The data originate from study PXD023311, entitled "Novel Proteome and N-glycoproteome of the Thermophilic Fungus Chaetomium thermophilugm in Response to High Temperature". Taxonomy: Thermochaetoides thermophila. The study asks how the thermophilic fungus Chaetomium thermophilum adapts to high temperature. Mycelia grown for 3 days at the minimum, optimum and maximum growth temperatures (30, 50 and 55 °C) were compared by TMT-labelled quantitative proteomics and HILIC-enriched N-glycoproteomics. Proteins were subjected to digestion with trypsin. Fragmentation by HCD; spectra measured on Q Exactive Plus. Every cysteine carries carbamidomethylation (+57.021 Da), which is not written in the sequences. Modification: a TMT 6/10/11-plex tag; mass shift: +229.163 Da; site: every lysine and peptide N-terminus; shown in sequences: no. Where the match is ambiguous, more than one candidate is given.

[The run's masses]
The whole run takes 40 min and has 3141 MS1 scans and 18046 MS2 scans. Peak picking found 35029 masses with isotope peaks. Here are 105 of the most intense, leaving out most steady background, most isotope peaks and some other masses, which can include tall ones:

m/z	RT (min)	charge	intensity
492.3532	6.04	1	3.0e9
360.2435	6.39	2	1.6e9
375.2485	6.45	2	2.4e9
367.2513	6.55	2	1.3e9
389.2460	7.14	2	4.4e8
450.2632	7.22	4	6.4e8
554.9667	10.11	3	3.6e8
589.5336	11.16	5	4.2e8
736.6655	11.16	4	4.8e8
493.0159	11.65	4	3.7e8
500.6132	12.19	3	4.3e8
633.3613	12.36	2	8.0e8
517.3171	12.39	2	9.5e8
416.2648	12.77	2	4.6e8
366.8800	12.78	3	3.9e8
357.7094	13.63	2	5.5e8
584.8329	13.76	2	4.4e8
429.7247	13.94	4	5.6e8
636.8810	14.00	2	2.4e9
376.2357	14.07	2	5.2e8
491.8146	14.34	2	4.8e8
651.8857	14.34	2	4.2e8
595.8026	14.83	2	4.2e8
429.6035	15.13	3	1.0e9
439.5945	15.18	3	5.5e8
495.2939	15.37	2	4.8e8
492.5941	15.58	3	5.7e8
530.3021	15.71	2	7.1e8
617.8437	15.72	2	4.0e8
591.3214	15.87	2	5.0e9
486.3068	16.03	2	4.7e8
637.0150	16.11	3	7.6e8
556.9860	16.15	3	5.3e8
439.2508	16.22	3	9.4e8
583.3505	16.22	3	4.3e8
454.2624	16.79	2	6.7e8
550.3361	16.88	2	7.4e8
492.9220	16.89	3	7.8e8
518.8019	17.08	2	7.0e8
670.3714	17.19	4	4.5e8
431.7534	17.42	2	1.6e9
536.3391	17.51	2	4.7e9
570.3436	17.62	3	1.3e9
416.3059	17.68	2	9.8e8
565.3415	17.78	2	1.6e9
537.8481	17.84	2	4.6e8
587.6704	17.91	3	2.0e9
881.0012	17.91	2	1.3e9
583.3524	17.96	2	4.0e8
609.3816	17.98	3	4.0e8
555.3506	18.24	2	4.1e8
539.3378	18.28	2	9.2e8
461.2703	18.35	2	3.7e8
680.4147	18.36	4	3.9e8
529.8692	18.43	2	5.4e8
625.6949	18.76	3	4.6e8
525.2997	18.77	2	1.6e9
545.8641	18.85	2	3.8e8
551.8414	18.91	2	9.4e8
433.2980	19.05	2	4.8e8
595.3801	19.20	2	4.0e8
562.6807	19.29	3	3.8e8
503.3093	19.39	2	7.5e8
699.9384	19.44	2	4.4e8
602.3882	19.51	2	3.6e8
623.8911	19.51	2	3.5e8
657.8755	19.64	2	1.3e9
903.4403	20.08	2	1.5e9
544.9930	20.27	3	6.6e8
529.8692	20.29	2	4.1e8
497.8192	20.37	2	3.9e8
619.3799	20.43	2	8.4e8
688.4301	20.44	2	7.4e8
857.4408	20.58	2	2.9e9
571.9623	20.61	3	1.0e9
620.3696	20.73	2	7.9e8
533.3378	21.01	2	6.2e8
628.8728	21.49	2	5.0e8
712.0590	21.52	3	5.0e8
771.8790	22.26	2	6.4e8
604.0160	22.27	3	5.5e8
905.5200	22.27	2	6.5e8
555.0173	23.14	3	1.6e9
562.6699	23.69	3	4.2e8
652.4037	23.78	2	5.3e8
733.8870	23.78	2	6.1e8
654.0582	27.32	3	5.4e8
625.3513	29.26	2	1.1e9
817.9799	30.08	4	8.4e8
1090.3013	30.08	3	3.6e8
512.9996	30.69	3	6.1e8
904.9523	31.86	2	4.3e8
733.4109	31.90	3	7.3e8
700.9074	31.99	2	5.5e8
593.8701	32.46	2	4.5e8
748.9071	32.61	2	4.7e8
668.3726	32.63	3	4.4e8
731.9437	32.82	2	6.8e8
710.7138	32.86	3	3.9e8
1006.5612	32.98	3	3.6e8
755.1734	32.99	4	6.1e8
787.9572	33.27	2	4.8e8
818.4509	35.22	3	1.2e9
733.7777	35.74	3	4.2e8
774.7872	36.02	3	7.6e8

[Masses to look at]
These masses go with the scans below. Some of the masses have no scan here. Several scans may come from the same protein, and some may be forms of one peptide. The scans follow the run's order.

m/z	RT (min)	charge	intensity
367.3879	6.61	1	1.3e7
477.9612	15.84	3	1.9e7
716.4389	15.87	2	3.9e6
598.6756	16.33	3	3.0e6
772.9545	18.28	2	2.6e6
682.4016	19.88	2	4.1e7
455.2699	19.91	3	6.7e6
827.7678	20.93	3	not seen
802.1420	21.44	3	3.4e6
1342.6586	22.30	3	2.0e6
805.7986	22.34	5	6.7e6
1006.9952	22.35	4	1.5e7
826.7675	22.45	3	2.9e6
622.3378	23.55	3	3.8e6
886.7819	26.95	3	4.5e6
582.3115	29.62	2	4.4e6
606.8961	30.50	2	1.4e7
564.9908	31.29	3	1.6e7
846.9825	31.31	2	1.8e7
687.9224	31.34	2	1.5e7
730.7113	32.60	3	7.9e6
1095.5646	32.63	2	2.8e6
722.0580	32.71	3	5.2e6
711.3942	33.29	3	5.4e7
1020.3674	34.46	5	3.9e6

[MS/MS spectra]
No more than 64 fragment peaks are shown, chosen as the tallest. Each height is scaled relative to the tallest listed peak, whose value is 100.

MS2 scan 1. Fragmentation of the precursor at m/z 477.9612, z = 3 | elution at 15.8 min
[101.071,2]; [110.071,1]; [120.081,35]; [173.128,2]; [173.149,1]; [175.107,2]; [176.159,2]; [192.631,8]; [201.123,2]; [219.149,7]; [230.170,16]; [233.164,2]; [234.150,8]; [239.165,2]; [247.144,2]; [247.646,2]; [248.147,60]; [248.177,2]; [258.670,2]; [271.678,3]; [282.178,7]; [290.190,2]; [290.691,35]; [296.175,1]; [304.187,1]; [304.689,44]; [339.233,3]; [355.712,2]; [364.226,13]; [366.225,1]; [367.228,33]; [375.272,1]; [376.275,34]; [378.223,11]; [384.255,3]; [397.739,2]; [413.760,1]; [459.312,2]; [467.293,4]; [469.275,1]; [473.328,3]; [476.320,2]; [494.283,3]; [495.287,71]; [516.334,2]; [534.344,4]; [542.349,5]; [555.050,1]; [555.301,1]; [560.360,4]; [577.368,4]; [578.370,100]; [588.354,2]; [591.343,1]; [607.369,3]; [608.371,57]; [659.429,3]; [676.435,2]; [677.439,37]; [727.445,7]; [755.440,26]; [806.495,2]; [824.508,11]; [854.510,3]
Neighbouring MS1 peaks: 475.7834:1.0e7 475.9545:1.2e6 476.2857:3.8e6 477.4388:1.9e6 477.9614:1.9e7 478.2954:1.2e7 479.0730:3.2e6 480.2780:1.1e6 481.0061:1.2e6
Best hit: HQLFVTTK 0.99
Protein: Alpha-keto ester reductase-like protein (CTHT_0006030, G0RYA8, Chaetomium thermophilum)
Identified fragments:
101.071 immonium Q
110.071 immonium H
120.081 immonium F
173.128 int. VT-CO
201.123 int. VT
219.149 int. FV-CO
230.170 cleaved tag
239.165 y(2)++
247.144 int. FV
248.147 b(2)++
296.175 b(3)-NH3++
304.689 b(3)++
339.233 a(1)
367.228 b(1)
376.275 y(1)
378.223 b(4)++
459.312 y(2)-H2O
467.293 a(2)
469.275 b(6)-H2O++
495.287 b(2)
560.360 y(3)-H2O
578.370 y(3)
591.343 b(3)-NH3
608.371 b(3)
659.429 y(4)-H2O
677.439 y(4)
727.445 a(4)
755.440 b(4)
806.495 y(5)-H2O
824.508 y(5)
854.510 b(5)

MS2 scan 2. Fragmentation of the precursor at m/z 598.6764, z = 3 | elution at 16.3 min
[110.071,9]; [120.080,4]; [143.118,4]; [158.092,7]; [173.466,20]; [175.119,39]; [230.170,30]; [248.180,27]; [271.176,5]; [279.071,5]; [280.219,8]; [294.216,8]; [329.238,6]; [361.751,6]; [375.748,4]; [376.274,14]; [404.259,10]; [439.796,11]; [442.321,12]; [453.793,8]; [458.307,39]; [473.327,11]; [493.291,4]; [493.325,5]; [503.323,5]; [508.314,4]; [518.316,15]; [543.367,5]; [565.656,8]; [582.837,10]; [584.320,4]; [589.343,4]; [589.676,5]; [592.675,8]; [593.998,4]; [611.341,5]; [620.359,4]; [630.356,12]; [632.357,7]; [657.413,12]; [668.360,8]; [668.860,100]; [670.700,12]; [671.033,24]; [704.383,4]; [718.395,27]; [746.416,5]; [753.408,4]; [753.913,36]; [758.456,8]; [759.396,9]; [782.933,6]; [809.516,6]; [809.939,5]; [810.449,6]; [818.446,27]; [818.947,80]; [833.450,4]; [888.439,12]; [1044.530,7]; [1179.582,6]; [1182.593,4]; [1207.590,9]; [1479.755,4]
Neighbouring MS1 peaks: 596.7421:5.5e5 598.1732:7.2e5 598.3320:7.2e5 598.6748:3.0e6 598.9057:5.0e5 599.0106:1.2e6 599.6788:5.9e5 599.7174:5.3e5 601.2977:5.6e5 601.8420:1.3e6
Best hit: KYGVEEGDVALR 0.99
Protein: Alpha-keto ester reductase-like protein (CTHT_0006030, G0RYA8, Chaetomium thermophilum)
Identified fragments:
158.092 y(1)-NH3
175.119 y(1)
230.170 cleaved tag
271.176 y(2)-NH3
294.216 b(1)++
375.748 b(2)++
404.259 b(3)++
453.793 b(4)++
458.307 y(4)
518.316 b(5)++
582.837 b(6)++
592.675 precursor-H2O+++
611.341 b(7)++
630.356 y(6)
668.860 b(8)++
718.395 b(9)++
753.913 b(10)++
759.396 y(7)
810.449 b(11)++
888.439 y(8)
1044.530 y(10)
1207.590 y(11)

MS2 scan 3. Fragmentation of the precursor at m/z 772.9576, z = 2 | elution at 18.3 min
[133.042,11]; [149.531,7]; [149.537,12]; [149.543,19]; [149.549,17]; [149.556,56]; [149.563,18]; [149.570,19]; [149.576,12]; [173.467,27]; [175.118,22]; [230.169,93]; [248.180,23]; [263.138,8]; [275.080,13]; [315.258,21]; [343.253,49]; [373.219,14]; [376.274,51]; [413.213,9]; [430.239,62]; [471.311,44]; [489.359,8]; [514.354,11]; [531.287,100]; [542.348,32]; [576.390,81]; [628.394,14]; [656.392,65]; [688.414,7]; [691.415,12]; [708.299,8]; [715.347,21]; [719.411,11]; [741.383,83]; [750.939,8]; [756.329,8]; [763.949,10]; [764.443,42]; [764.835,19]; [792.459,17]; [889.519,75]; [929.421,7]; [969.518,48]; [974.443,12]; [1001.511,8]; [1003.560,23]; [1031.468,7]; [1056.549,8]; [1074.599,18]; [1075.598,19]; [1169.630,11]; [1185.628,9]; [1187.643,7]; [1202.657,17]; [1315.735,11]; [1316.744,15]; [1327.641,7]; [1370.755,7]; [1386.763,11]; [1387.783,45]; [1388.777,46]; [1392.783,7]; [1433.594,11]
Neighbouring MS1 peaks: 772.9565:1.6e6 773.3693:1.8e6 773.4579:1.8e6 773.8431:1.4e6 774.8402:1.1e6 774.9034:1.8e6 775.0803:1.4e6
Best hit: LQANPTDSLK 0.99
Protein: Importin N-terminal domain-containing protein (CTHT_0061850, G0SFF4, Chaetomium thermophilum)
Identified fragments:
230.169 cleaved tag
315.258 a(1)
343.253 b(1)
376.274 y(1)
471.311 b(2)
489.359 y(2)
514.354 a(3)
542.348 b(3)
576.390 y(3)
628.394 a(4)
656.392 b(4)
691.415 y(4)
763.949 precursor-H2O++
764.443 precursor-NH3++
792.459 y(5)
889.519 y(6)
969.518 b(7)
1003.560 y(7)
1056.549 b(8)
1074.599 y(8)
1075.598 y(8) isotope
1169.630 b(9)
1185.628 y(9)-NH3
1202.657 y(9)

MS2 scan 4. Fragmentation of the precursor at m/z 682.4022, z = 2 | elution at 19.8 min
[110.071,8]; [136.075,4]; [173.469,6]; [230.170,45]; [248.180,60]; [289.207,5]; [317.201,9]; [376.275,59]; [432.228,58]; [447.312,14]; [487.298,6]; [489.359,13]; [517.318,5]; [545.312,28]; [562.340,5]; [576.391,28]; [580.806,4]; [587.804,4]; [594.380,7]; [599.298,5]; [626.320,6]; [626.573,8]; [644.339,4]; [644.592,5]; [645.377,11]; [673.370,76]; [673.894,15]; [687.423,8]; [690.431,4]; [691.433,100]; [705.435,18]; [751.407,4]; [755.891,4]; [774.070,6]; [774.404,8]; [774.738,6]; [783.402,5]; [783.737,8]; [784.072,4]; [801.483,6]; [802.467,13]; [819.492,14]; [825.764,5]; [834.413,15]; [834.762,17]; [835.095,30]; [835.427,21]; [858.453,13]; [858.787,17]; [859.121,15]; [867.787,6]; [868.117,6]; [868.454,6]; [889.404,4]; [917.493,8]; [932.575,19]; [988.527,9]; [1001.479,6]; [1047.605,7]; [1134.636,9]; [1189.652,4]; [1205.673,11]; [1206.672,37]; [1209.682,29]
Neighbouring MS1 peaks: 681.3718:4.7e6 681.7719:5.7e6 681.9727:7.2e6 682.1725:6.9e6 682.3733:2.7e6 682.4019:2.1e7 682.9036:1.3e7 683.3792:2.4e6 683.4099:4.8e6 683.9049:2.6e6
Best hit: SDIQPFAK 0.99
Protein: Importin N-terminal domain-containing protein (CTHT_0061850, G0SFF4, Chaetomium thermophilum)
Identified fragments:
230.170 cleaved tag
289.207 a(1)
317.201 b(1)
376.275 y(1)
432.228 b(2)
447.312 y(2)
517.318 a(3)
545.312 b(3)
594.380 y(3)
645.377 a(4)
673.370 b(4)
673.894 precursor-NH3++
691.433 y(4)
802.467 y(5)-NH3
819.492 y(5)
917.493 b(6)
932.575 y(6)
988.527 b(7)
1047.605 y(7)

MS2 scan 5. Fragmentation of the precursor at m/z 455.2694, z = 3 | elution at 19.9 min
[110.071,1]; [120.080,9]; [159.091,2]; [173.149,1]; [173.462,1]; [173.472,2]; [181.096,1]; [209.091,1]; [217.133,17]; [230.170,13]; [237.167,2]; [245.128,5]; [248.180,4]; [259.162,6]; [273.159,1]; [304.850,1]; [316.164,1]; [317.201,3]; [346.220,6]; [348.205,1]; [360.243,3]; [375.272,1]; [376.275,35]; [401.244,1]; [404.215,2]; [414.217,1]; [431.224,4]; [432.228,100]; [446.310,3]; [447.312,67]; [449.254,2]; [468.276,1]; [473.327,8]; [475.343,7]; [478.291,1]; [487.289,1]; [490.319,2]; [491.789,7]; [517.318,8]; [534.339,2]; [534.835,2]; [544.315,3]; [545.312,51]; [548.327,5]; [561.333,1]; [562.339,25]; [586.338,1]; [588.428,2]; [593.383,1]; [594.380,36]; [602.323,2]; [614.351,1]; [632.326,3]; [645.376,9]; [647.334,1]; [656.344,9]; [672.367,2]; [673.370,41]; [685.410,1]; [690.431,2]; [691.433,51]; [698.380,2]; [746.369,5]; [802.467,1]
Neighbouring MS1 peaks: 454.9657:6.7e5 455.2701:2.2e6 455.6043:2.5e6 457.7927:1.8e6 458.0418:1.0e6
The same neutral mass as scan 4, in a different charge state and at about the same time. The peaks in common include scan 4's b(1), b(2), b(3), b(4), y(1), y(2), y(3) and y(4).
Best hit: SDIQPFAK 0.99
Protein: Importin N-terminal domain-containing protein (CTHT_0061850, G0SFF4, Chaetomium thermophilum)
Identified fragments:
120.080 immonium F
217.133 int. PF-CO
230.170 cleaved tag
245.128 int. PF
316.164 int. PFA
317.201 b(1)
346.220 y(4)++
376.275 y(1)
414.217 b(2)-H2O
432.228 b(2)
447.312 y(2)
517.318 a(3)
545.312 b(3)
594.380 y(3)
645.376 a(4)
656.344 b(4)-NH3
673.370 b(4)
691.433 y(4)
802.467 y(5)-NH3

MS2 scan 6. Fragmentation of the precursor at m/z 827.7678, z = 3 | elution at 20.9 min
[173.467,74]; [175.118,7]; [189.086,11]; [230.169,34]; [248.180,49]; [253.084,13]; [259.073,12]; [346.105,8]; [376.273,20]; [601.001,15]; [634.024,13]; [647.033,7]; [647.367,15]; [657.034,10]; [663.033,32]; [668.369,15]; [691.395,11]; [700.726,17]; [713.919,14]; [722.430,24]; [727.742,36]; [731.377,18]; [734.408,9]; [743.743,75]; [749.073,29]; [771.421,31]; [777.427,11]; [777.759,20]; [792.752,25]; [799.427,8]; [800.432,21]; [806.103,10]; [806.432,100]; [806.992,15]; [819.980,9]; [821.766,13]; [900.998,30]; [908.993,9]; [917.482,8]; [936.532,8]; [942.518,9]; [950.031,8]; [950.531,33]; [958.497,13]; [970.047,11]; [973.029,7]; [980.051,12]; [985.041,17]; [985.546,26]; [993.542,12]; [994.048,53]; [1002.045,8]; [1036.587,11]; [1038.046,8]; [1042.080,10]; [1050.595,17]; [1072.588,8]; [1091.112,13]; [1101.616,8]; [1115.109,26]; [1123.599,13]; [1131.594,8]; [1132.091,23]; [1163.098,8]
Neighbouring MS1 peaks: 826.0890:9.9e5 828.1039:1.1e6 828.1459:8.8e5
Best hit: IIREEESKPMEVSIEM[Oxidation]S 0.90
Protein: Uncharacterized protein (CTHT_0052720, G0SDR5, Chaetomium thermophilum)
Identified fragments:
189.086 y(2)-CH4SO
230.169 cleaved tag
253.084 y(2)
713.919 b(8)-NH3++
722.430 b(8)++
806.432 precursor-CH4SO+++
821.766 precursor-H2O+++
900.998 b(11)++
950.531 b(12)++
985.041 b(13)-H2O++
985.546 b(13)-H2O++ isotope
994.048 b(13)++
1042.080 b(14)-NH3++
1050.595 b(14)++
1115.109 b(15)++

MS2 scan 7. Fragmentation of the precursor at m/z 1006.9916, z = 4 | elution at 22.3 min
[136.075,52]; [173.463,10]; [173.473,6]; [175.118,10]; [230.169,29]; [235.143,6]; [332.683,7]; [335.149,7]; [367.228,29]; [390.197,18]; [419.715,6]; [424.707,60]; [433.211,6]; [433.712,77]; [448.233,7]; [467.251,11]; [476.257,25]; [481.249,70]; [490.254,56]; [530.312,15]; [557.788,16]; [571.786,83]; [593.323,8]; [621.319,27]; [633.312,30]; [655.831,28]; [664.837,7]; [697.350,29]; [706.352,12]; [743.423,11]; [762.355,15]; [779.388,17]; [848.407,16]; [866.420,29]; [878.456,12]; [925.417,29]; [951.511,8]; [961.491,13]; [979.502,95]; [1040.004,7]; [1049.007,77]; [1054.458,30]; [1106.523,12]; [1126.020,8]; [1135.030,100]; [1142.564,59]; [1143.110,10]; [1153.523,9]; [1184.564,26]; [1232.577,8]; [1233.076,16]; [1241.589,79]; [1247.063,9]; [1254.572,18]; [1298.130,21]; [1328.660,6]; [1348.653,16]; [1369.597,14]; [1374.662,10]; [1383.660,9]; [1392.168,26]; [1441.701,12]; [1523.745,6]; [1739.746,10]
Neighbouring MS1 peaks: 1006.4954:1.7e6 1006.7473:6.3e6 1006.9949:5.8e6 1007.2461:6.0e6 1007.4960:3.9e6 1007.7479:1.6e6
Best hit: HPEADSLYVSTINVGDKPGTDDTVEYEGQICR as its M+1 isotope 0.99
Protein: Putative tRNA-binding protein (CTHT_0035530, G0S6Y9, Chaetomium thermophilum)
Identified fragments:
136.075 immonium Y
175.118 y(1)
230.169 cleaved tag
332.683 b(4)++
335.149 y(2)
367.228 b(1)
390.197 b(5)++
424.707 b(6)-H2O++
433.712 b(6)++
448.233 y(3)
481.249 b(7)-H2O++
490.254 b(7)++
530.312 int. GDK
571.786 b(8)++
593.323 b(3)
621.319 b(9)++
633.312 y(5)
655.831 b(10)-H2O++
664.837 b(10)++
706.352 b(11)-H2O++
762.355 y(6)
779.388 b(5)
848.407 b(6)-H2O
866.420 b(6)
878.456 b(14)++
925.417 y(7)
951.511 a(7)
979.502 b(7)
1040.004 y(16)-H2O++
1049.007 y(16)++
1054.458 y(8)
1106.523 y(17)++
1126.020 y(18)-H2O++
1135.030 y(18)++
1142.564 b(8)
1143.110 b(17)++
1153.523 y(9)
1184.564 y(19)++
1232.577 y(20)-H2O++
1233.076 y(20)-NH3++
1241.589 y(20)++
1254.572 y(10)
1298.130 y(21)++
1328.660 b(10)
1348.653 y(22)++
1369.597 y(11)
1383.660 y(23)-NH3++
1392.168 y(23)++
1441.701 y(24)++
1739.746 y(15)

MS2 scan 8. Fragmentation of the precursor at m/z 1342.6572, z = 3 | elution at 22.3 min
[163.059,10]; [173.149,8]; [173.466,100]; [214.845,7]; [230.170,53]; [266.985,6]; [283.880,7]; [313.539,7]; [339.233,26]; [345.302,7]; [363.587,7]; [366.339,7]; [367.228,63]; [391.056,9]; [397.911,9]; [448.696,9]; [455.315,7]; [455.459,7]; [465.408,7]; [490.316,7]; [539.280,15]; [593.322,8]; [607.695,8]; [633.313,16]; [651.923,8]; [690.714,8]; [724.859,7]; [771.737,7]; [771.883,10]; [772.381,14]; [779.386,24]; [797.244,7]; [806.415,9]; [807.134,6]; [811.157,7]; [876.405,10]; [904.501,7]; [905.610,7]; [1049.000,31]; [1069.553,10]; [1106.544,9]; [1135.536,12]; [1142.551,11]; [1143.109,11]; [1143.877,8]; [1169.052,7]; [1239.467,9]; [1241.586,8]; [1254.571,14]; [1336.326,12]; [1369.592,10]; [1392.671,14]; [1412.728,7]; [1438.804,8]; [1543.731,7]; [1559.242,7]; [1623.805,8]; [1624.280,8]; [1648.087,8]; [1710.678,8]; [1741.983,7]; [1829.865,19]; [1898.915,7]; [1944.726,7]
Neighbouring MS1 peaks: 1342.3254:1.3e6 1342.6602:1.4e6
Best hit: HPEADSLYVSTINVGDKPGTDDTVEYEGQICR as its M+2 isotope 0.85 / something else 0.15
Protein: Putative tRNA-binding protein (CTHT_0035530, G0S6Y9, Chaetomium thermophilum)
Identified fragments:
230.170 cleaved tag
339.233 a(1)
367.228 b(1)
593.322 b(3)
633.313 y(5)
779.386 b(5)
1049.000 y(16)++
1142.551 b(8)
1143.109 b(17)++
1241.586 y(20)++
1254.571 y(10)
1336.326 precursor-NH3+++
1369.592 y(11)

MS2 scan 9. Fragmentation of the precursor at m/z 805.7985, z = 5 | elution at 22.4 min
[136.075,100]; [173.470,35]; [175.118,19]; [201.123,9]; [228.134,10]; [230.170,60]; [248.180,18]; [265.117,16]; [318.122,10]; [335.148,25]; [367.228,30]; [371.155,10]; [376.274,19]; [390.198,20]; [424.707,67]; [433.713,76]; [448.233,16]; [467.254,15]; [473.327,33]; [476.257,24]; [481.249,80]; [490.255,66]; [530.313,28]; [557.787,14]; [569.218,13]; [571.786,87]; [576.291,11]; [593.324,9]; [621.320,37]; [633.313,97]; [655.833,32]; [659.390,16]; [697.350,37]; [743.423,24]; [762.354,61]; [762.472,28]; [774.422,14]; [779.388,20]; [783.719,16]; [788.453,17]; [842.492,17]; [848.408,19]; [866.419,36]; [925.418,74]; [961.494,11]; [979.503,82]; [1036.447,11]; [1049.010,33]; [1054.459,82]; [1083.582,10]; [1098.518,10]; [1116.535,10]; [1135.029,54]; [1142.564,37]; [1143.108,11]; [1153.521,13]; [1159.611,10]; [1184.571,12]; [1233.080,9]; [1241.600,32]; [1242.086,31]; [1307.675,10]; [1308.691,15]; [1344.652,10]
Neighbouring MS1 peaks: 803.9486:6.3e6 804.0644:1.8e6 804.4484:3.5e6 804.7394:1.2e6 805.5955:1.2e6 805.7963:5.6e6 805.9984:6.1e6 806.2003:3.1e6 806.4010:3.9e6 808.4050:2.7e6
Best hit: HPEADSLYVSTINVGDKPGTDDTVEYEGQICR as its M+1 isotope 0.98
Protein: Putative tRNA-binding protein (CTHT_0035530, G0S6Y9, Chaetomium thermophilum)
Identified fragments:
136.075 immonium Y
175.118 y(1)
201.123 int. SL
228.134 int. IN
230.170 cleaved tag
318.122 y(2)-NH3
335.148 y(2)
367.228 b(1)
371.155 int. PGTD
390.198 b(5)++
424.707 b(6)-H2O++
433.713 b(6)++
448.233 y(3)
481.249 b(7)-H2O++
490.255 b(7)++
530.313 int. GDK
571.786 b(8)++
576.291 y(4)
593.324 b(3)
621.320 b(9)++
633.313 y(5)
655.833 b(10)-H2O++
762.354 y(6)
779.388 b(5)
848.408 b(6)-H2O
866.419 b(6)
925.418 y(7)
961.494 b(7)-H2O
979.503 b(7)
1036.447 y(8)-H2O
1049.010 y(16)++
1054.459 y(8)
1135.029 y(18)++
1142.564 b(8)
1143.108 b(17)++
1153.521 y(9)
1184.571 y(19)++
1233.080 y(20)-NH3++

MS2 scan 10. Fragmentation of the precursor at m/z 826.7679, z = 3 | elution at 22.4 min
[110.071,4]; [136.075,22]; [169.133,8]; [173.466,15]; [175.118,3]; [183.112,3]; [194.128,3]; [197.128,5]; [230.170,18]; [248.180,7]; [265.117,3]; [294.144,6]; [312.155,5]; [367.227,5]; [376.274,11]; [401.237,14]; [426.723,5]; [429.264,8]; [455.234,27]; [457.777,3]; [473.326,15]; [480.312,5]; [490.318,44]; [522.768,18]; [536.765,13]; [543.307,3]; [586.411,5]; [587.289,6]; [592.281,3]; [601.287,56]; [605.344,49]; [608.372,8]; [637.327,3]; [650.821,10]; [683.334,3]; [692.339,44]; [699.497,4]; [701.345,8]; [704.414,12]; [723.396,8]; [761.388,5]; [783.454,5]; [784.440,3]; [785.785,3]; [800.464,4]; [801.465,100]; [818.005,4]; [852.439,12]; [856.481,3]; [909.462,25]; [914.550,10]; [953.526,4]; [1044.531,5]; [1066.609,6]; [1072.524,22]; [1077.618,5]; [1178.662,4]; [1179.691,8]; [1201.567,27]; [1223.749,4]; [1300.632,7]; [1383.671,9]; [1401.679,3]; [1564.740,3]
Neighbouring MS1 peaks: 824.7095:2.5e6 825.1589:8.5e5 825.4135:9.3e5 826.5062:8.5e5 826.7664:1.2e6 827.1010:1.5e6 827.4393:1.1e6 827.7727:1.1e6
Best hit: HLQDEGYEVTYLPVN[Deamidated]NK 0.99
Protein: cysteine desulfurase (CTHT_0051230, G0SDB9, Chaetomium thermophilum)
Identified fragments:
110.071 immonium H
136.075 immonium Y
169.133 int. PV-CO
197.128 int. PV
230.170 cleaved tag
265.117 int. TY
312.155 int. PVN[Deamidated]
367.227 b(1)
376.274 y(1)
401.237 y(5)++
426.723 b(5)++
455.234 b(6)++
457.777 y(6)++
480.312 b(2)
490.318 y(2)
536.765 b(7)++
592.281 b(8)-H2O++
601.287 b(8)++
605.344 y(3)
608.372 b(3)
650.821 b(9)++
692.339 b(10)-H2O++
701.345 b(10)++
704.414 y(4)
723.396 b(4)
784.440 y(5)-NH3
801.465 y(5)
852.439 b(5)
909.462 b(6)
914.550 y(6)
1044.531 a(7)
1072.524 b(7)
1077.618 y(7)
1178.662 y(8)
1201.567 b(8)
1300.632 b(9)
1383.671 b(10)-H2O
1401.679 b(10)
1564.740 b(11)

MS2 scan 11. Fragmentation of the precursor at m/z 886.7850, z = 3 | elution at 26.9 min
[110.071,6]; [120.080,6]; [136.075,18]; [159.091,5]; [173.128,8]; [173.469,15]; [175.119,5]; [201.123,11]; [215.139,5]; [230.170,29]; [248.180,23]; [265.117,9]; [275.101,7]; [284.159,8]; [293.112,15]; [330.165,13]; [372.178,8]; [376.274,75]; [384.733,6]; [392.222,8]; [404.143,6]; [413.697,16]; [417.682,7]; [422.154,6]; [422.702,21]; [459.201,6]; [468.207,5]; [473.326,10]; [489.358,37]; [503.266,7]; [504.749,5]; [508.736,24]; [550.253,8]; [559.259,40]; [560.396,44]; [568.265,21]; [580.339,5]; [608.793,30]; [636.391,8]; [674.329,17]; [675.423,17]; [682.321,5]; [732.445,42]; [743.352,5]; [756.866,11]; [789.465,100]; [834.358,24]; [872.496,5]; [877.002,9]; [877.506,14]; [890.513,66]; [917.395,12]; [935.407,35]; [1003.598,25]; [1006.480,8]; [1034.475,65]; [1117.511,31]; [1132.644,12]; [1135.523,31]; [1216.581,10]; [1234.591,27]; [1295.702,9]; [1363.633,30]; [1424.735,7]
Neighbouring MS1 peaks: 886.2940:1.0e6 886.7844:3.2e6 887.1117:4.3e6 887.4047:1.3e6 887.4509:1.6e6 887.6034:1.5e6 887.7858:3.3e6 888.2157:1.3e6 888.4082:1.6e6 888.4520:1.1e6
Best hit: GSEGNCTVTVEYELTGGDALK 0.99
Protein: Coatomer subunit delta (CTHT_0026330, G0S6I4, Chaetomium thermophilum)
Identified fragments:
136.075 immonium Y
173.128 int. TV-CO
201.123 int. TV
215.139 int. LT
230.170 cleaved tag
265.117 int. EY-CO
275.101 int. EY-H2O
293.112 int. EY
330.165 int. TVE
376.274 y(1)
404.143 int. EYE-H2O
422.154 int. EYE
489.358 y(2)
503.266 b(3)
560.396 y(3)
674.329 b(5)
675.423 y(4)
732.445 y(5)
789.465 y(6)
834.358 b(6)
872.496 y(7)-H2O
890.513 y(7)
917.395 b(7)-H2O
935.407 b(7)
1003.598 y(8)
1006.480 a(8)
1034.475 b(8)
1117.511 b(9)-H2O
1132.644 y(9)
1135.523 b(9)
1216.581 b(10)-H2O
1234.591 b(10)
1295.702 y(10)
1363.633 b(11)
1424.735 y(11)

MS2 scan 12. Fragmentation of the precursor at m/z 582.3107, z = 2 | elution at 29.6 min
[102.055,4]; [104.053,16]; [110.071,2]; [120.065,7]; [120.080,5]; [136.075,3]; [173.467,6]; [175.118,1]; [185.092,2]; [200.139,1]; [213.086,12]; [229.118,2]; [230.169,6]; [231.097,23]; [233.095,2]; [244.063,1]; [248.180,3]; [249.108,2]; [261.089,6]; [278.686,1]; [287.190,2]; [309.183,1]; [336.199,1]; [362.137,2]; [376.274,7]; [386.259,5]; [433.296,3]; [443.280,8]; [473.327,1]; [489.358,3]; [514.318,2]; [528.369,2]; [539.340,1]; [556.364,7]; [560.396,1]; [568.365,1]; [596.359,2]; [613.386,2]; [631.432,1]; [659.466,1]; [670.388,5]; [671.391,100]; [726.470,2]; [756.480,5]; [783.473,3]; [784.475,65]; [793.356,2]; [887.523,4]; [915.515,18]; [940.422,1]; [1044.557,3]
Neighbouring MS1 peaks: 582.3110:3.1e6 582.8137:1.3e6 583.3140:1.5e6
Best hit: GVGIDLMET 0.99
Protein: Queuine tRNA-ribosyltransferase catalytic subunit 1 (CTHT_0038050, G0S897, Chaetomium thermophilum)
Identified fragments:
102.055 y(1)-H2O
104.053 immonium M
120.065 y(1)
229.118 int. ID
230.169 cleaved tag
231.097 y(2)-H2O
233.095 int. ME-CO
249.108 y(2)
261.089 int. ME
287.190 b(1)
362.137 y(3)-H2O
386.259 b(2)
443.280 b(3)
528.369 a(4)
556.364 b(4)
671.391 b(5)
756.480 a(6)
784.475 b(6)
887.523 a(7)
915.515 b(7)
1044.557 b(8)

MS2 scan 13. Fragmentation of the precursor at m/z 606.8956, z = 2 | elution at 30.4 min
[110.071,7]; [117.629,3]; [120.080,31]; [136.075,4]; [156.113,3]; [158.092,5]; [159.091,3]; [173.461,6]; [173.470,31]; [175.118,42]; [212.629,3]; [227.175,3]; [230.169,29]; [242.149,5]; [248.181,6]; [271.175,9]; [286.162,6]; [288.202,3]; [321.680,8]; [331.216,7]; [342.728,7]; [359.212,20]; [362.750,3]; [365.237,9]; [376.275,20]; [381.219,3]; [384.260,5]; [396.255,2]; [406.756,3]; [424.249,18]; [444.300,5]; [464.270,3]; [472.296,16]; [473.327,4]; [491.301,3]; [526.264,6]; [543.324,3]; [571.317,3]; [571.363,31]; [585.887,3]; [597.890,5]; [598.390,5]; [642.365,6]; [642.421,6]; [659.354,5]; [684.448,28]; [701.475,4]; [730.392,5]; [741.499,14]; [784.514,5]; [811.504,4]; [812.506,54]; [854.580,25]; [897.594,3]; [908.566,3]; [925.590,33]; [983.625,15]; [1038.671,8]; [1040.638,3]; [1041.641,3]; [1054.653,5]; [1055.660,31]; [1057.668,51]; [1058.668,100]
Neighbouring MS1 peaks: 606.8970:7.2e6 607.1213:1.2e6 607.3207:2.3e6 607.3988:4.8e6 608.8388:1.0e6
Best hit: EIVLQLIR 0.99
Protein: Uncharacterized protein (CTHT_0052720, G0SDR5, Chaetomium thermophilum)
Identified fragments:
158.092 y(1)-NH3
175.118 y(1)
227.175 int. LI
230.169 cleaved tag
242.149 int. LQ
271.175 y(2)-NH3
288.202 y(2)
331.216 a(1)
359.212 b(1)
384.260 y(3)-NH3
444.300 a(2)
472.296 b(2)
571.363 b(3)
597.890 precursor-H2O++
598.390 precursor-H2O++ isotope
684.448 b(4)
741.499 y(6)
784.514 a(5)
812.506 b(5)
854.580 y(7)
897.594 a(6)
908.566 b(6)-NH3
925.590 b(6)
1038.671 b(7)

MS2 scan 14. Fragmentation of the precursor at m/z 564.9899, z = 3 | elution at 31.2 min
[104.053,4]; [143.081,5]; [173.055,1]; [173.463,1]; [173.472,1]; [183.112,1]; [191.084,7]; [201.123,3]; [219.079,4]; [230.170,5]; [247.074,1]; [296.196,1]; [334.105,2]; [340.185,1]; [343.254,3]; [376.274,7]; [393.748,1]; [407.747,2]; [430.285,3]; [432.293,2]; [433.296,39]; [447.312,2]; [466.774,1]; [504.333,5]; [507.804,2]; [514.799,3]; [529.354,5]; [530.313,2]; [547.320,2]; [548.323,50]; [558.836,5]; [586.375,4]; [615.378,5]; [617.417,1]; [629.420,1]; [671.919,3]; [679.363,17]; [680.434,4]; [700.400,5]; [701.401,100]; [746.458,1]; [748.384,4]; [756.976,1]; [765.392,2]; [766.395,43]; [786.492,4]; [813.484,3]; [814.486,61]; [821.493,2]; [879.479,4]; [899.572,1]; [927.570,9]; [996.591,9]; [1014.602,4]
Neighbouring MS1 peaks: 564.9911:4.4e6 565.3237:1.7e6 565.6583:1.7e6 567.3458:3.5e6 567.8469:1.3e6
Best hit: LSVGDIISMDGK 0.99
Protein: Endonuclease/exonuclease/phosphatase domain-containing protein (CTHT_0064350, G0SEN2, Chaetomium thermophilum)
Identified fragments:
104.053 immonium M
173.055 int. GD
183.112 int. IS-H2O
191.084 int. SM-CO
201.123 int. IS
219.079 int. SM
230.170 cleaved tag
247.074 int. MD
334.105 int. SMD
340.185 y(4)++
343.254 b(1)
376.274 y(1)
430.285 b(2)
433.296 y(2)
529.354 b(3)
530.313 y(3)-H2O
548.323 y(3)
586.375 b(4)
679.363 y(4)
701.401 b(5)
748.384 y(5)-H2O
766.395 y(5)
786.492 a(6)
814.486 b(6)
879.479 y(6)
899.572 a(7)
927.570 b(7)
996.591 b(8)-H2O
1014.602 b(8)

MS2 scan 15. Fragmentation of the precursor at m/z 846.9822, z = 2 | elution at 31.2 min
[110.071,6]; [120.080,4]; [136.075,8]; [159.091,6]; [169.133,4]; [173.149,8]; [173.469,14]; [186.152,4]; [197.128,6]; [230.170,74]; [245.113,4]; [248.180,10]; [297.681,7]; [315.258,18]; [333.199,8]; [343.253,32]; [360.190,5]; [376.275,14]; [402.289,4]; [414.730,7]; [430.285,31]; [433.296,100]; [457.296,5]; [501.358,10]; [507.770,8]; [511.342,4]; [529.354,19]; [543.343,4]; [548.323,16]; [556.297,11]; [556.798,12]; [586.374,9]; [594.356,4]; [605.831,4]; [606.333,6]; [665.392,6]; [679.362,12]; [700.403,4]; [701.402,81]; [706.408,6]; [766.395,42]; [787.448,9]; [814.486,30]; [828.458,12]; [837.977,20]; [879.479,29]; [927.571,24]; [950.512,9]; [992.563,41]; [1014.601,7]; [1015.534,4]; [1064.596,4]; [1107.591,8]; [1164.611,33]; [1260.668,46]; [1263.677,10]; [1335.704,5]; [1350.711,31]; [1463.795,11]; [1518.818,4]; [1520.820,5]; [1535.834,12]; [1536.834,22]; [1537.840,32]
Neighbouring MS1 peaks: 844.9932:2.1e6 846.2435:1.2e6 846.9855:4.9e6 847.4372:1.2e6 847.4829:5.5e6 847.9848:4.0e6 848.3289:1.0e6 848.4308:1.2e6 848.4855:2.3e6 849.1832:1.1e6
The same neutral mass as scan 14, at another charge and at about the same time. Shared peaks include scan 14's b(7), b(8), y(1), y(2), y(3), y(4), y(5) and y(6).
Best hit: LSVGDIISMDGK 0.99
Protein: Endonuclease/exonuclease/phosphatase domain-containing protein (CTHT_0064350, G0SEN2, Chaetomium thermophilum)
Identified fragments:
230.170 cleaved tag
315.258 a(1)
343.253 b(1)
376.275 y(1)
402.289 a(2)
430.285 b(2)
433.296 y(2)
501.358 a(3)
511.342 b(3)-H2O
529.354 b(3)
548.323 y(3)
586.374 b(4)
679.362 y(4)
701.402 b(5)
766.395 y(5)
814.486 b(6)
837.977 precursor-H2O++
879.479 y(6)
927.571 b(7)
992.563 y(7)
1014.601 b(8)
1107.591 y(8)
1164.611 y(9)
1260.668 b(10)
1263.677 y(10)
1350.711 y(11)

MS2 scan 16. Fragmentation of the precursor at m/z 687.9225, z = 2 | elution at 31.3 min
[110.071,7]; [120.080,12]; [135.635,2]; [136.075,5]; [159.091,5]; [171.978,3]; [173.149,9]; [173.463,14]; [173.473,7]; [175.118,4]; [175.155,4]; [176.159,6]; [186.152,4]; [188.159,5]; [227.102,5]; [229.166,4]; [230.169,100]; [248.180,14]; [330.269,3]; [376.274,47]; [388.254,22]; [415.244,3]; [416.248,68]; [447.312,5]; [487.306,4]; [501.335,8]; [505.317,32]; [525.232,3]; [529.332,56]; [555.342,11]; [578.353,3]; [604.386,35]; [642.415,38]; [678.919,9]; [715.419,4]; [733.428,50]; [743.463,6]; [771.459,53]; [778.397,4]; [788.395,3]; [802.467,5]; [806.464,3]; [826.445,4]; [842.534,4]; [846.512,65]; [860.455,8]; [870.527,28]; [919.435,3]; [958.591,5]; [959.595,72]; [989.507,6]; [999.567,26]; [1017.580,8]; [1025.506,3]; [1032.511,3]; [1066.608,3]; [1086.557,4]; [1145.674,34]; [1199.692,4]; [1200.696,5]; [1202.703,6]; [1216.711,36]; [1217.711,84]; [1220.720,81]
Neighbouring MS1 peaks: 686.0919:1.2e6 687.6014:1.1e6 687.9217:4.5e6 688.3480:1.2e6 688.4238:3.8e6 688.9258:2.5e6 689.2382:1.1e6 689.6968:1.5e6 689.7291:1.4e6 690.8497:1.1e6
Best hit: WLLEVEK 0.99
Protein: ABM domain-containing protein (CTHT_0020870, G0S3F9, Chaetomium thermophilum)
Identified fragments:
159.091 immonium W
230.169 cleaved tag
376.274 y(1)
388.254 a(1)
415.244 y(5)-NH3++
416.248 b(1)
487.306 y(2)-H2O
501.335 a(2)
505.317 y(2)
529.332 b(2)
604.386 y(3)
642.415 b(3)
678.919 precursor-H2O++
715.419 y(4)-H2O
733.428 y(4)
743.463 a(4)
771.459 b(4)
842.534 a(5)
846.512 y(5)
870.527 b(5)
959.595 y(6)
999.567 b(6)

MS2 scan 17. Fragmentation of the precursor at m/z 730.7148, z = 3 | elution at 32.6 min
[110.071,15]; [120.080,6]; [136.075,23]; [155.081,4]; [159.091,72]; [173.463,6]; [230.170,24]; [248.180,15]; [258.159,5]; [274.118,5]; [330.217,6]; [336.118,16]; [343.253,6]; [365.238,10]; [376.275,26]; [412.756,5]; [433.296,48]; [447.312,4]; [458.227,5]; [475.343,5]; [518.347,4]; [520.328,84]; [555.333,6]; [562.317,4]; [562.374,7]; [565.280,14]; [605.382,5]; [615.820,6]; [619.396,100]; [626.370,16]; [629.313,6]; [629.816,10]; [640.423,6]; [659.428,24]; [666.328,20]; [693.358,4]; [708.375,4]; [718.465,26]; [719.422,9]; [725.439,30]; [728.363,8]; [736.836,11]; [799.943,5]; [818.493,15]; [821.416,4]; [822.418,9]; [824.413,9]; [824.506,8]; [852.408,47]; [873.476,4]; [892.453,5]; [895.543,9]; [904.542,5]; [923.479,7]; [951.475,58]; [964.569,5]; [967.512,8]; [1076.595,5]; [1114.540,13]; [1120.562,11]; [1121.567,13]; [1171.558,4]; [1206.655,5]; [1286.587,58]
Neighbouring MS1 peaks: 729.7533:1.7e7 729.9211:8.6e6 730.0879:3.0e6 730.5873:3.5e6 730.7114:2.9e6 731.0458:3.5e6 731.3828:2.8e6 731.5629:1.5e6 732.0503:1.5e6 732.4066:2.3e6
Best hit: YGDTWVYGDWVVSGK 0.99
Protein: Endonuclease/exonuclease/phosphatase domain-containing protein (CTHT_0064350, G0SEN2, Chaetomium thermophilum)
Identified fragments:
136.075 immonium Y
159.091 immonium W
230.170 cleaved tag
336.118 int. YGD
365.238 a(1)
376.275 y(1)
433.296 y(2)
520.328 y(3)
565.280 b(3)
619.396 y(4)
666.328 b(4)
718.465 y(5)
824.413 a(5)
852.408 b(5)
904.542 y(6)
923.479 a(6)
951.475 b(6)
1076.595 y(8)
1114.540 b(7)
1171.558 b(8)
1286.587 b(9)

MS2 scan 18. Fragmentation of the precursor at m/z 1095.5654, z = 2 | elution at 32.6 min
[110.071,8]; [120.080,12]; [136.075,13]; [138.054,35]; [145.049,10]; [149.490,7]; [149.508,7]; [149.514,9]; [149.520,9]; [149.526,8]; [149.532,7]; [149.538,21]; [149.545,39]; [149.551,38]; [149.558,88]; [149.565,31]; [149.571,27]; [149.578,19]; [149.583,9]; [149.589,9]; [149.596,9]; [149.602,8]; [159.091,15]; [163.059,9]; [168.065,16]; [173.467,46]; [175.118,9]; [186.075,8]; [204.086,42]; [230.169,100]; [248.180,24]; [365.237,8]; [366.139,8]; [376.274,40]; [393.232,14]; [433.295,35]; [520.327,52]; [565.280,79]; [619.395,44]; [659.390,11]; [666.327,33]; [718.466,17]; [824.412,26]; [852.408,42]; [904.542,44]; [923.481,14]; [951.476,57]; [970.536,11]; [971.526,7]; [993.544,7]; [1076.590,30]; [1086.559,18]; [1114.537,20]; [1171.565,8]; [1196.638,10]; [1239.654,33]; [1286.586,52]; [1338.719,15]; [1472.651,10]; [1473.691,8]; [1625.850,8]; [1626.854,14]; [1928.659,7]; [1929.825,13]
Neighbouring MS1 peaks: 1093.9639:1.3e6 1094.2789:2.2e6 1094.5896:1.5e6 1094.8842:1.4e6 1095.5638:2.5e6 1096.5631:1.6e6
Same neutral mass as scan 17, at another charge and at about the same time. Recurring here: that scan's b(9), y(1), y(2), y(3), y(4), y(5), y(6) and y(8).
Best hit: YGDTWVYGDWVVSGK 0.99
Protein: Endonuclease/exonuclease/phosphatase domain-containing protein (CTHT_0064350, G0SEN2, Chaetomium thermophilum)
Identified fragments:
136.075 immonium Y
159.091 immonium W
230.169 cleaved tag
365.237 a(1)
376.274 y(1)
393.232 b(1)
433.295 y(2)
520.327 y(3)
565.280 b(3)
619.395 y(4)
666.327 b(4)
718.466 y(5)
824.412 a(5)
852.408 b(5)
904.542 y(6)
923.481 a(6)
951.476 b(6)
1076.590 y(8)
1086.559 precursor-H2O++
1114.537 b(7)
1171.565 b(8)
1239.654 y(9)
1286.586 b(9)
1338.719 y(10)
1472.651 b(10)
1625.850 y(12)
1626.854 y(12) isotope

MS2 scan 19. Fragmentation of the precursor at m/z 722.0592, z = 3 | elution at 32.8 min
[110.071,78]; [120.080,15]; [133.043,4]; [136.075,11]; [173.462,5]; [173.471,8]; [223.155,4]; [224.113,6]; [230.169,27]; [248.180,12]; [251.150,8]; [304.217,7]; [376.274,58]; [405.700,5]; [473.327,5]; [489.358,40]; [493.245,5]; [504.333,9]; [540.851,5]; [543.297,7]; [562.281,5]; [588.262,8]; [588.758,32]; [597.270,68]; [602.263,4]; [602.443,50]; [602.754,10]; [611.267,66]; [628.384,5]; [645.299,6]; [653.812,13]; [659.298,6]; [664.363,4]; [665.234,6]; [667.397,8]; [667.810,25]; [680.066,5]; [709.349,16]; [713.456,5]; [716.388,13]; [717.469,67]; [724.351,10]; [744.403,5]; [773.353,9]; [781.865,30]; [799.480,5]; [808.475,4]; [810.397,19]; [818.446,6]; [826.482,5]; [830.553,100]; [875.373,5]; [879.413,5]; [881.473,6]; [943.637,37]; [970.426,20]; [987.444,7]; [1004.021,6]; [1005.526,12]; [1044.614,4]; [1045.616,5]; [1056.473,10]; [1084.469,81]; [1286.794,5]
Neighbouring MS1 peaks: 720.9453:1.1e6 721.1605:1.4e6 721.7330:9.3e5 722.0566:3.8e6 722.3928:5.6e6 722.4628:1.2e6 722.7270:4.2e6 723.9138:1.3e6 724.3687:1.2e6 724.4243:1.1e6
Best hit: GW[Dioxidation]GFTCNHLLDLLK 0.85 / something else 0.15
Protein: Importin N-terminal domain-containing protein (CTHT_0061850, G0SFF4, Chaetomium thermophilum)
Identified fragments:
110.071 immonium H
120.080 immonium F
133.043 immonium C(cam)
223.155 int. HL-CO
230.169 cleaved tag
251.150 int. HL
376.274 y(1)
489.358 y(2)
540.851 y(7)++
562.281 b(3)
602.263 b(8)-H2O++
602.443 y(3)
602.754 b(8)-NH3++
611.267 b(8)++
659.298 b(9)-NH3++
667.810 b(9)++
709.349 b(4)
716.388 precursor-NH3+++
717.469 y(4)
724.351 b(10)++
773.353 b(11)-NH3++
781.865 b(11)++
810.397 b(5)
830.553 y(5)
943.637 y(6)
970.426 b(6)
1056.473 a(7)
1084.469 b(7)

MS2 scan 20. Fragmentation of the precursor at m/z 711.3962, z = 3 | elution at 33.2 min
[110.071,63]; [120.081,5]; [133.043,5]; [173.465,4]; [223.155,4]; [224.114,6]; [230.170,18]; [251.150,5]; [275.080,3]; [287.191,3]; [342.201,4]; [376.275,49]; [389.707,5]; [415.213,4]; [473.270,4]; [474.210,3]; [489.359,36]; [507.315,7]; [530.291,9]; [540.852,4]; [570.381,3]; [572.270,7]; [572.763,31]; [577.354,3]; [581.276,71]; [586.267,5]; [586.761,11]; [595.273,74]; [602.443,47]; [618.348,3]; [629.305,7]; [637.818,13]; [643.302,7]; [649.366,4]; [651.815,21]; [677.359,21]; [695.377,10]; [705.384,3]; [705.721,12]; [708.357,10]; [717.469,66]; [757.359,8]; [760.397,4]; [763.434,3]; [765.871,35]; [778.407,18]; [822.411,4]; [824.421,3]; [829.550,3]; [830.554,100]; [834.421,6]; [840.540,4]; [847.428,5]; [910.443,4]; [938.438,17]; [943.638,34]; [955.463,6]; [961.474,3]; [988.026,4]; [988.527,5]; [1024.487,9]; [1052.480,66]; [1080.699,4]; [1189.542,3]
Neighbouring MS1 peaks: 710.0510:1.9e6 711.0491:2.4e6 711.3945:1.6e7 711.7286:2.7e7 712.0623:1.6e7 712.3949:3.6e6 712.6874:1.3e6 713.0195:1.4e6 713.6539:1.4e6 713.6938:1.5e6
Compared with scan 19, this peptide measures about 31.99 Da lighter. The peaks in common include scan 19's y(1), y(2), y(3), y(4), y(5), y(6) and y(7)++. Shifted by that mass: scan 19's b(3) to 530.291, b(4) to 677.359, b(5) to 778.407, b(6) to 938.438, b(7) to 1052.480.
Best hit: GWGFTCNHLLDLLK 0.99
Protein: Importin N-terminal domain-containing protein (CTHT_0061850, G0SFF4, Chaetomium thermophilum)
Identified fragments:
110.071 immonium H
120.081 immonium F
133.043 immonium C(cam)
223.155 int. HL-CO
230.170 cleaved tag
251.150 int. HL
275.080 int. CN
287.191 b(1)
342.201 int. LLD
376.275 y(1)
473.270 b(2)
489.359 y(2)
530.291 b(3)
540.852 y(7)++
586.267 b(8)-H2O++
586.761 b(8)-NH3++
595.273 b(8)++
602.443 y(3)
643.302 b(9)-NH3++
649.366 a(4)
651.815 b(9)++
677.359 b(4)
705.384 precursor-H2O+++
705.721 precursor-NH3+++
708.357 b(10)++
717.469 y(4)
757.359 b(11)-NH3++
760.397 b(5)-H2O
765.871 b(11)++
778.407 b(5)
822.411 b(12)++
830.554 y(5)
910.443 a(6)
938.438 b(6)
943.638 y(6)
1024.487 a(7)
1052.480 b(7)
1080.699 y(7)
1189.542 b(8)

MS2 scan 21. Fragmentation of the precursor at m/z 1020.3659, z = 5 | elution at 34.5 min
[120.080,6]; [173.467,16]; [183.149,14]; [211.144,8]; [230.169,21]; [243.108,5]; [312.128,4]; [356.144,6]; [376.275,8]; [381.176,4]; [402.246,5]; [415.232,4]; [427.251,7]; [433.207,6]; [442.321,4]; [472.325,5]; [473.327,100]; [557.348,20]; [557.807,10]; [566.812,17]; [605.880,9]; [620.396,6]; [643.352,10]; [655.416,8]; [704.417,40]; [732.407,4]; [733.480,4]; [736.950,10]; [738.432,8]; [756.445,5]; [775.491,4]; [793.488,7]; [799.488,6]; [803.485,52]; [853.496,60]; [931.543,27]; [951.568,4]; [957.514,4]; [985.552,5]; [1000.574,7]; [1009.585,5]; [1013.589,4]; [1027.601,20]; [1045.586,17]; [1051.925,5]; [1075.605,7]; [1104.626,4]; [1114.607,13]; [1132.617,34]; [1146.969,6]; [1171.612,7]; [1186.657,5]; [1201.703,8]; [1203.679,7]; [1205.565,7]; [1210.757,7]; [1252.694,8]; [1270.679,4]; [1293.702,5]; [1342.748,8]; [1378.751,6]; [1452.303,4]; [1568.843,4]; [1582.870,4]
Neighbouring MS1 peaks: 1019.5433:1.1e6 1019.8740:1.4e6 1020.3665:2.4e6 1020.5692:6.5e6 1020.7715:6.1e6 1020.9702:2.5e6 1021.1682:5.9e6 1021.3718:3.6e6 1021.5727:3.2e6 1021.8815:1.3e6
Best hit: LVDFVQNSPIFGLDVADADKVQVDPEEILYVKPPADPK 0.99
Protein: Putative tRNA-binding protein (CTHT_0035530, G0S6Y9, Chaetomium thermophilum)
Identified fragments:
120.080 immonium F
183.149 int. PI-CO
211.144 int. PI
230.169 cleaved tag
243.108 int. QN
356.144 int. PEE
376.275 y(1)
381.176 int. PPAD
415.232 int. PIFG
427.251 y(6)++
433.207 int. FGLD
442.321 b(2)
473.327 y(2)
557.348 b(3)
605.880 y(7)++
620.396 int. YVK
655.416 y(8)++
704.417 b(4)
733.480 int. LYVK
736.950 y(9)++
738.432 y(5)-H2O
756.445 y(5)
775.491 a(5)
793.488 y(10)++
803.485 b(5)
853.496 y(6)
931.543 b(6)
951.568 y(19)+++
1013.589 y(21)+++
1027.601 y(14)++
1045.586 b(7)
1051.925 y(22)+++
1075.605 y(23)+++
1104.626 a(8)
1114.607 b(8)-H2O
1132.617 b(8)
1146.969 y(25)+++
1203.679 y(27)+++
1210.757 y(7)
1252.694 y(28)+++
1293.702 b(20)-NH3++
1342.748 b(10)

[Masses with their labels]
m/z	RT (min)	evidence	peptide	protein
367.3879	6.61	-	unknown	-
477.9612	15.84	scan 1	HQLFVTTK	Alpha-keto ester reductase-like protein (G0RYA8)
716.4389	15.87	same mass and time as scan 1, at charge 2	HQLFVTTK	Alpha-keto ester reductase-like protein (G0RYA8)
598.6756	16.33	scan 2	KYGVEEGDVALR	Alpha-keto ester reductase-like protein (G0RYA8)
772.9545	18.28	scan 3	LQANPTDSLK	Importin N-terminal domain-containing protein (G0SFF4)
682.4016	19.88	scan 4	SDIQPFAK	Importin N-terminal domain-containing protein (G0SFF4)
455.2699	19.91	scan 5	SDIQPFAK	Importin N-terminal domain-containing protein (G0SFF4)
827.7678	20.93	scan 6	IIREEESKPMEVSIEM[Oxidation]S	Uncharacterized protein (G0SDR5)
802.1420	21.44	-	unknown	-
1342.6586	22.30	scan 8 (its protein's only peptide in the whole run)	HPEADSLYVSTINVGDKPGTDDTVEYEGQICR as its M+2 isotope	Putative tRNA-binding protein (G0S6Y9) (rests on one peptide)
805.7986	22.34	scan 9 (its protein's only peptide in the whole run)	HPEADSLYVSTINVGDKPGTDDTVEYEGQICR as its M+1 isotope	Putative tRNA-binding protein (G0S6Y9) (rests on one peptide)
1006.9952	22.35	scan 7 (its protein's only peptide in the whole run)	HPEADSLYVSTINVGDKPGTDDTVEYEGQICR as its M+1 isotope	Putative tRNA-binding protein (G0S6Y9) (rests on one peptide)
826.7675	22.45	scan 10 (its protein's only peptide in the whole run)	HLQDEGYEVTYLPVN[Deamidated]NK	cysteine desulfurase (G0SDB9) (rests on one peptide)
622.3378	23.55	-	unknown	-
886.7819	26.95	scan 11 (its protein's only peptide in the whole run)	GSEGNCTVTVEYELTGGDALK	Coatomer subunit delta (G0S6I4) (rests on one peptide)
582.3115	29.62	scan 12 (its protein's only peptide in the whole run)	GVGIDLMET	Queuine tRNA-ribosyltransferase catalytic subunit 1 (G0S897) (rests on one peptide)
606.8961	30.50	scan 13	EIVLQLIR	Uncharacterized protein (G0SDR5)
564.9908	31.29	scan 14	LSVGDIISMDGK	Endonuclease/exonuclease/phosphatase domain-containing protein (G0SEN2)
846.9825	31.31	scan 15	LSVGDIISMDGK	Endonuclease/exonuclease/phosphatase domain-containing protein (G0SEN2)
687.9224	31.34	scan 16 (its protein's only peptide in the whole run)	WLLEVEK	ABM domain-containing protein (G0S3F9) (rests on one peptide)
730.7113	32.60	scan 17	YGDTWVYGDWVVSGK	Endonuclease/exonuclease/phosphatase domain-containing protein (G0SEN2)
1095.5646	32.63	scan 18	YGDTWVYGDWVVSGK	Endonuclease/exonuclease/phosphatase domain-containing protein (G0SEN2)
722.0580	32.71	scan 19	GW[Dioxidation]GFTCNHLLDLLK	Importin N-terminal domain-containing protein (G0SFF4)
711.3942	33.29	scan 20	GWGFTCNHLLDLLK	Importin N-terminal domain-containing protein (G0SFF4)
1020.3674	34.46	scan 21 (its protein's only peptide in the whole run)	LVDFVQNSPIFGLDVADADKVQVDPEEILYVKPPADPK	Putative tRNA-binding protein (G0S6Y9) (rests on one peptide)

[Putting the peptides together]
- Scans 1 and 2: 2 peptides of Alpha-keto ester reductase-like protein (CTHT_0006030, G0RYA8, Chaetomium thermophilum). These scans cover residues 83-90 and 231-242 of its 304 residues.
- Scans 3, 4, 5, 19 and 20: 3 peptides of Importin N-terminal domain-containing protein (CTHT_0061850, G0SFF4, Chaetomium thermophilum). These scans cover residues 535-542, 767-776 and 857-870 of its 958 residues.
- Scans 6 and 13: 2 peptides of Uncharacterized protein (CTHT_0052720, G0SDR5, Chaetomium thermophilum). These scans cover residues 287-294 and 307-323 of its 323 residues.
- Scans 7, 8, 9 and 21: 2 peptides of Putative tRNA-binding protein (CTHT_0035530, G0S6Y9, Chaetomium thermophilum). These scans cover residues 89-126 and 229-260 of its 406 residues.
- Scans 14, 15, 17 and 18: 2 peptides of Endonuclease/exonuclease/phosphatase domain-containing protein (CTHT_0064350, G0SEN2, Chaetomium thermophilum). These scans cover residues 84-95 and 200-214 of its 616 residues.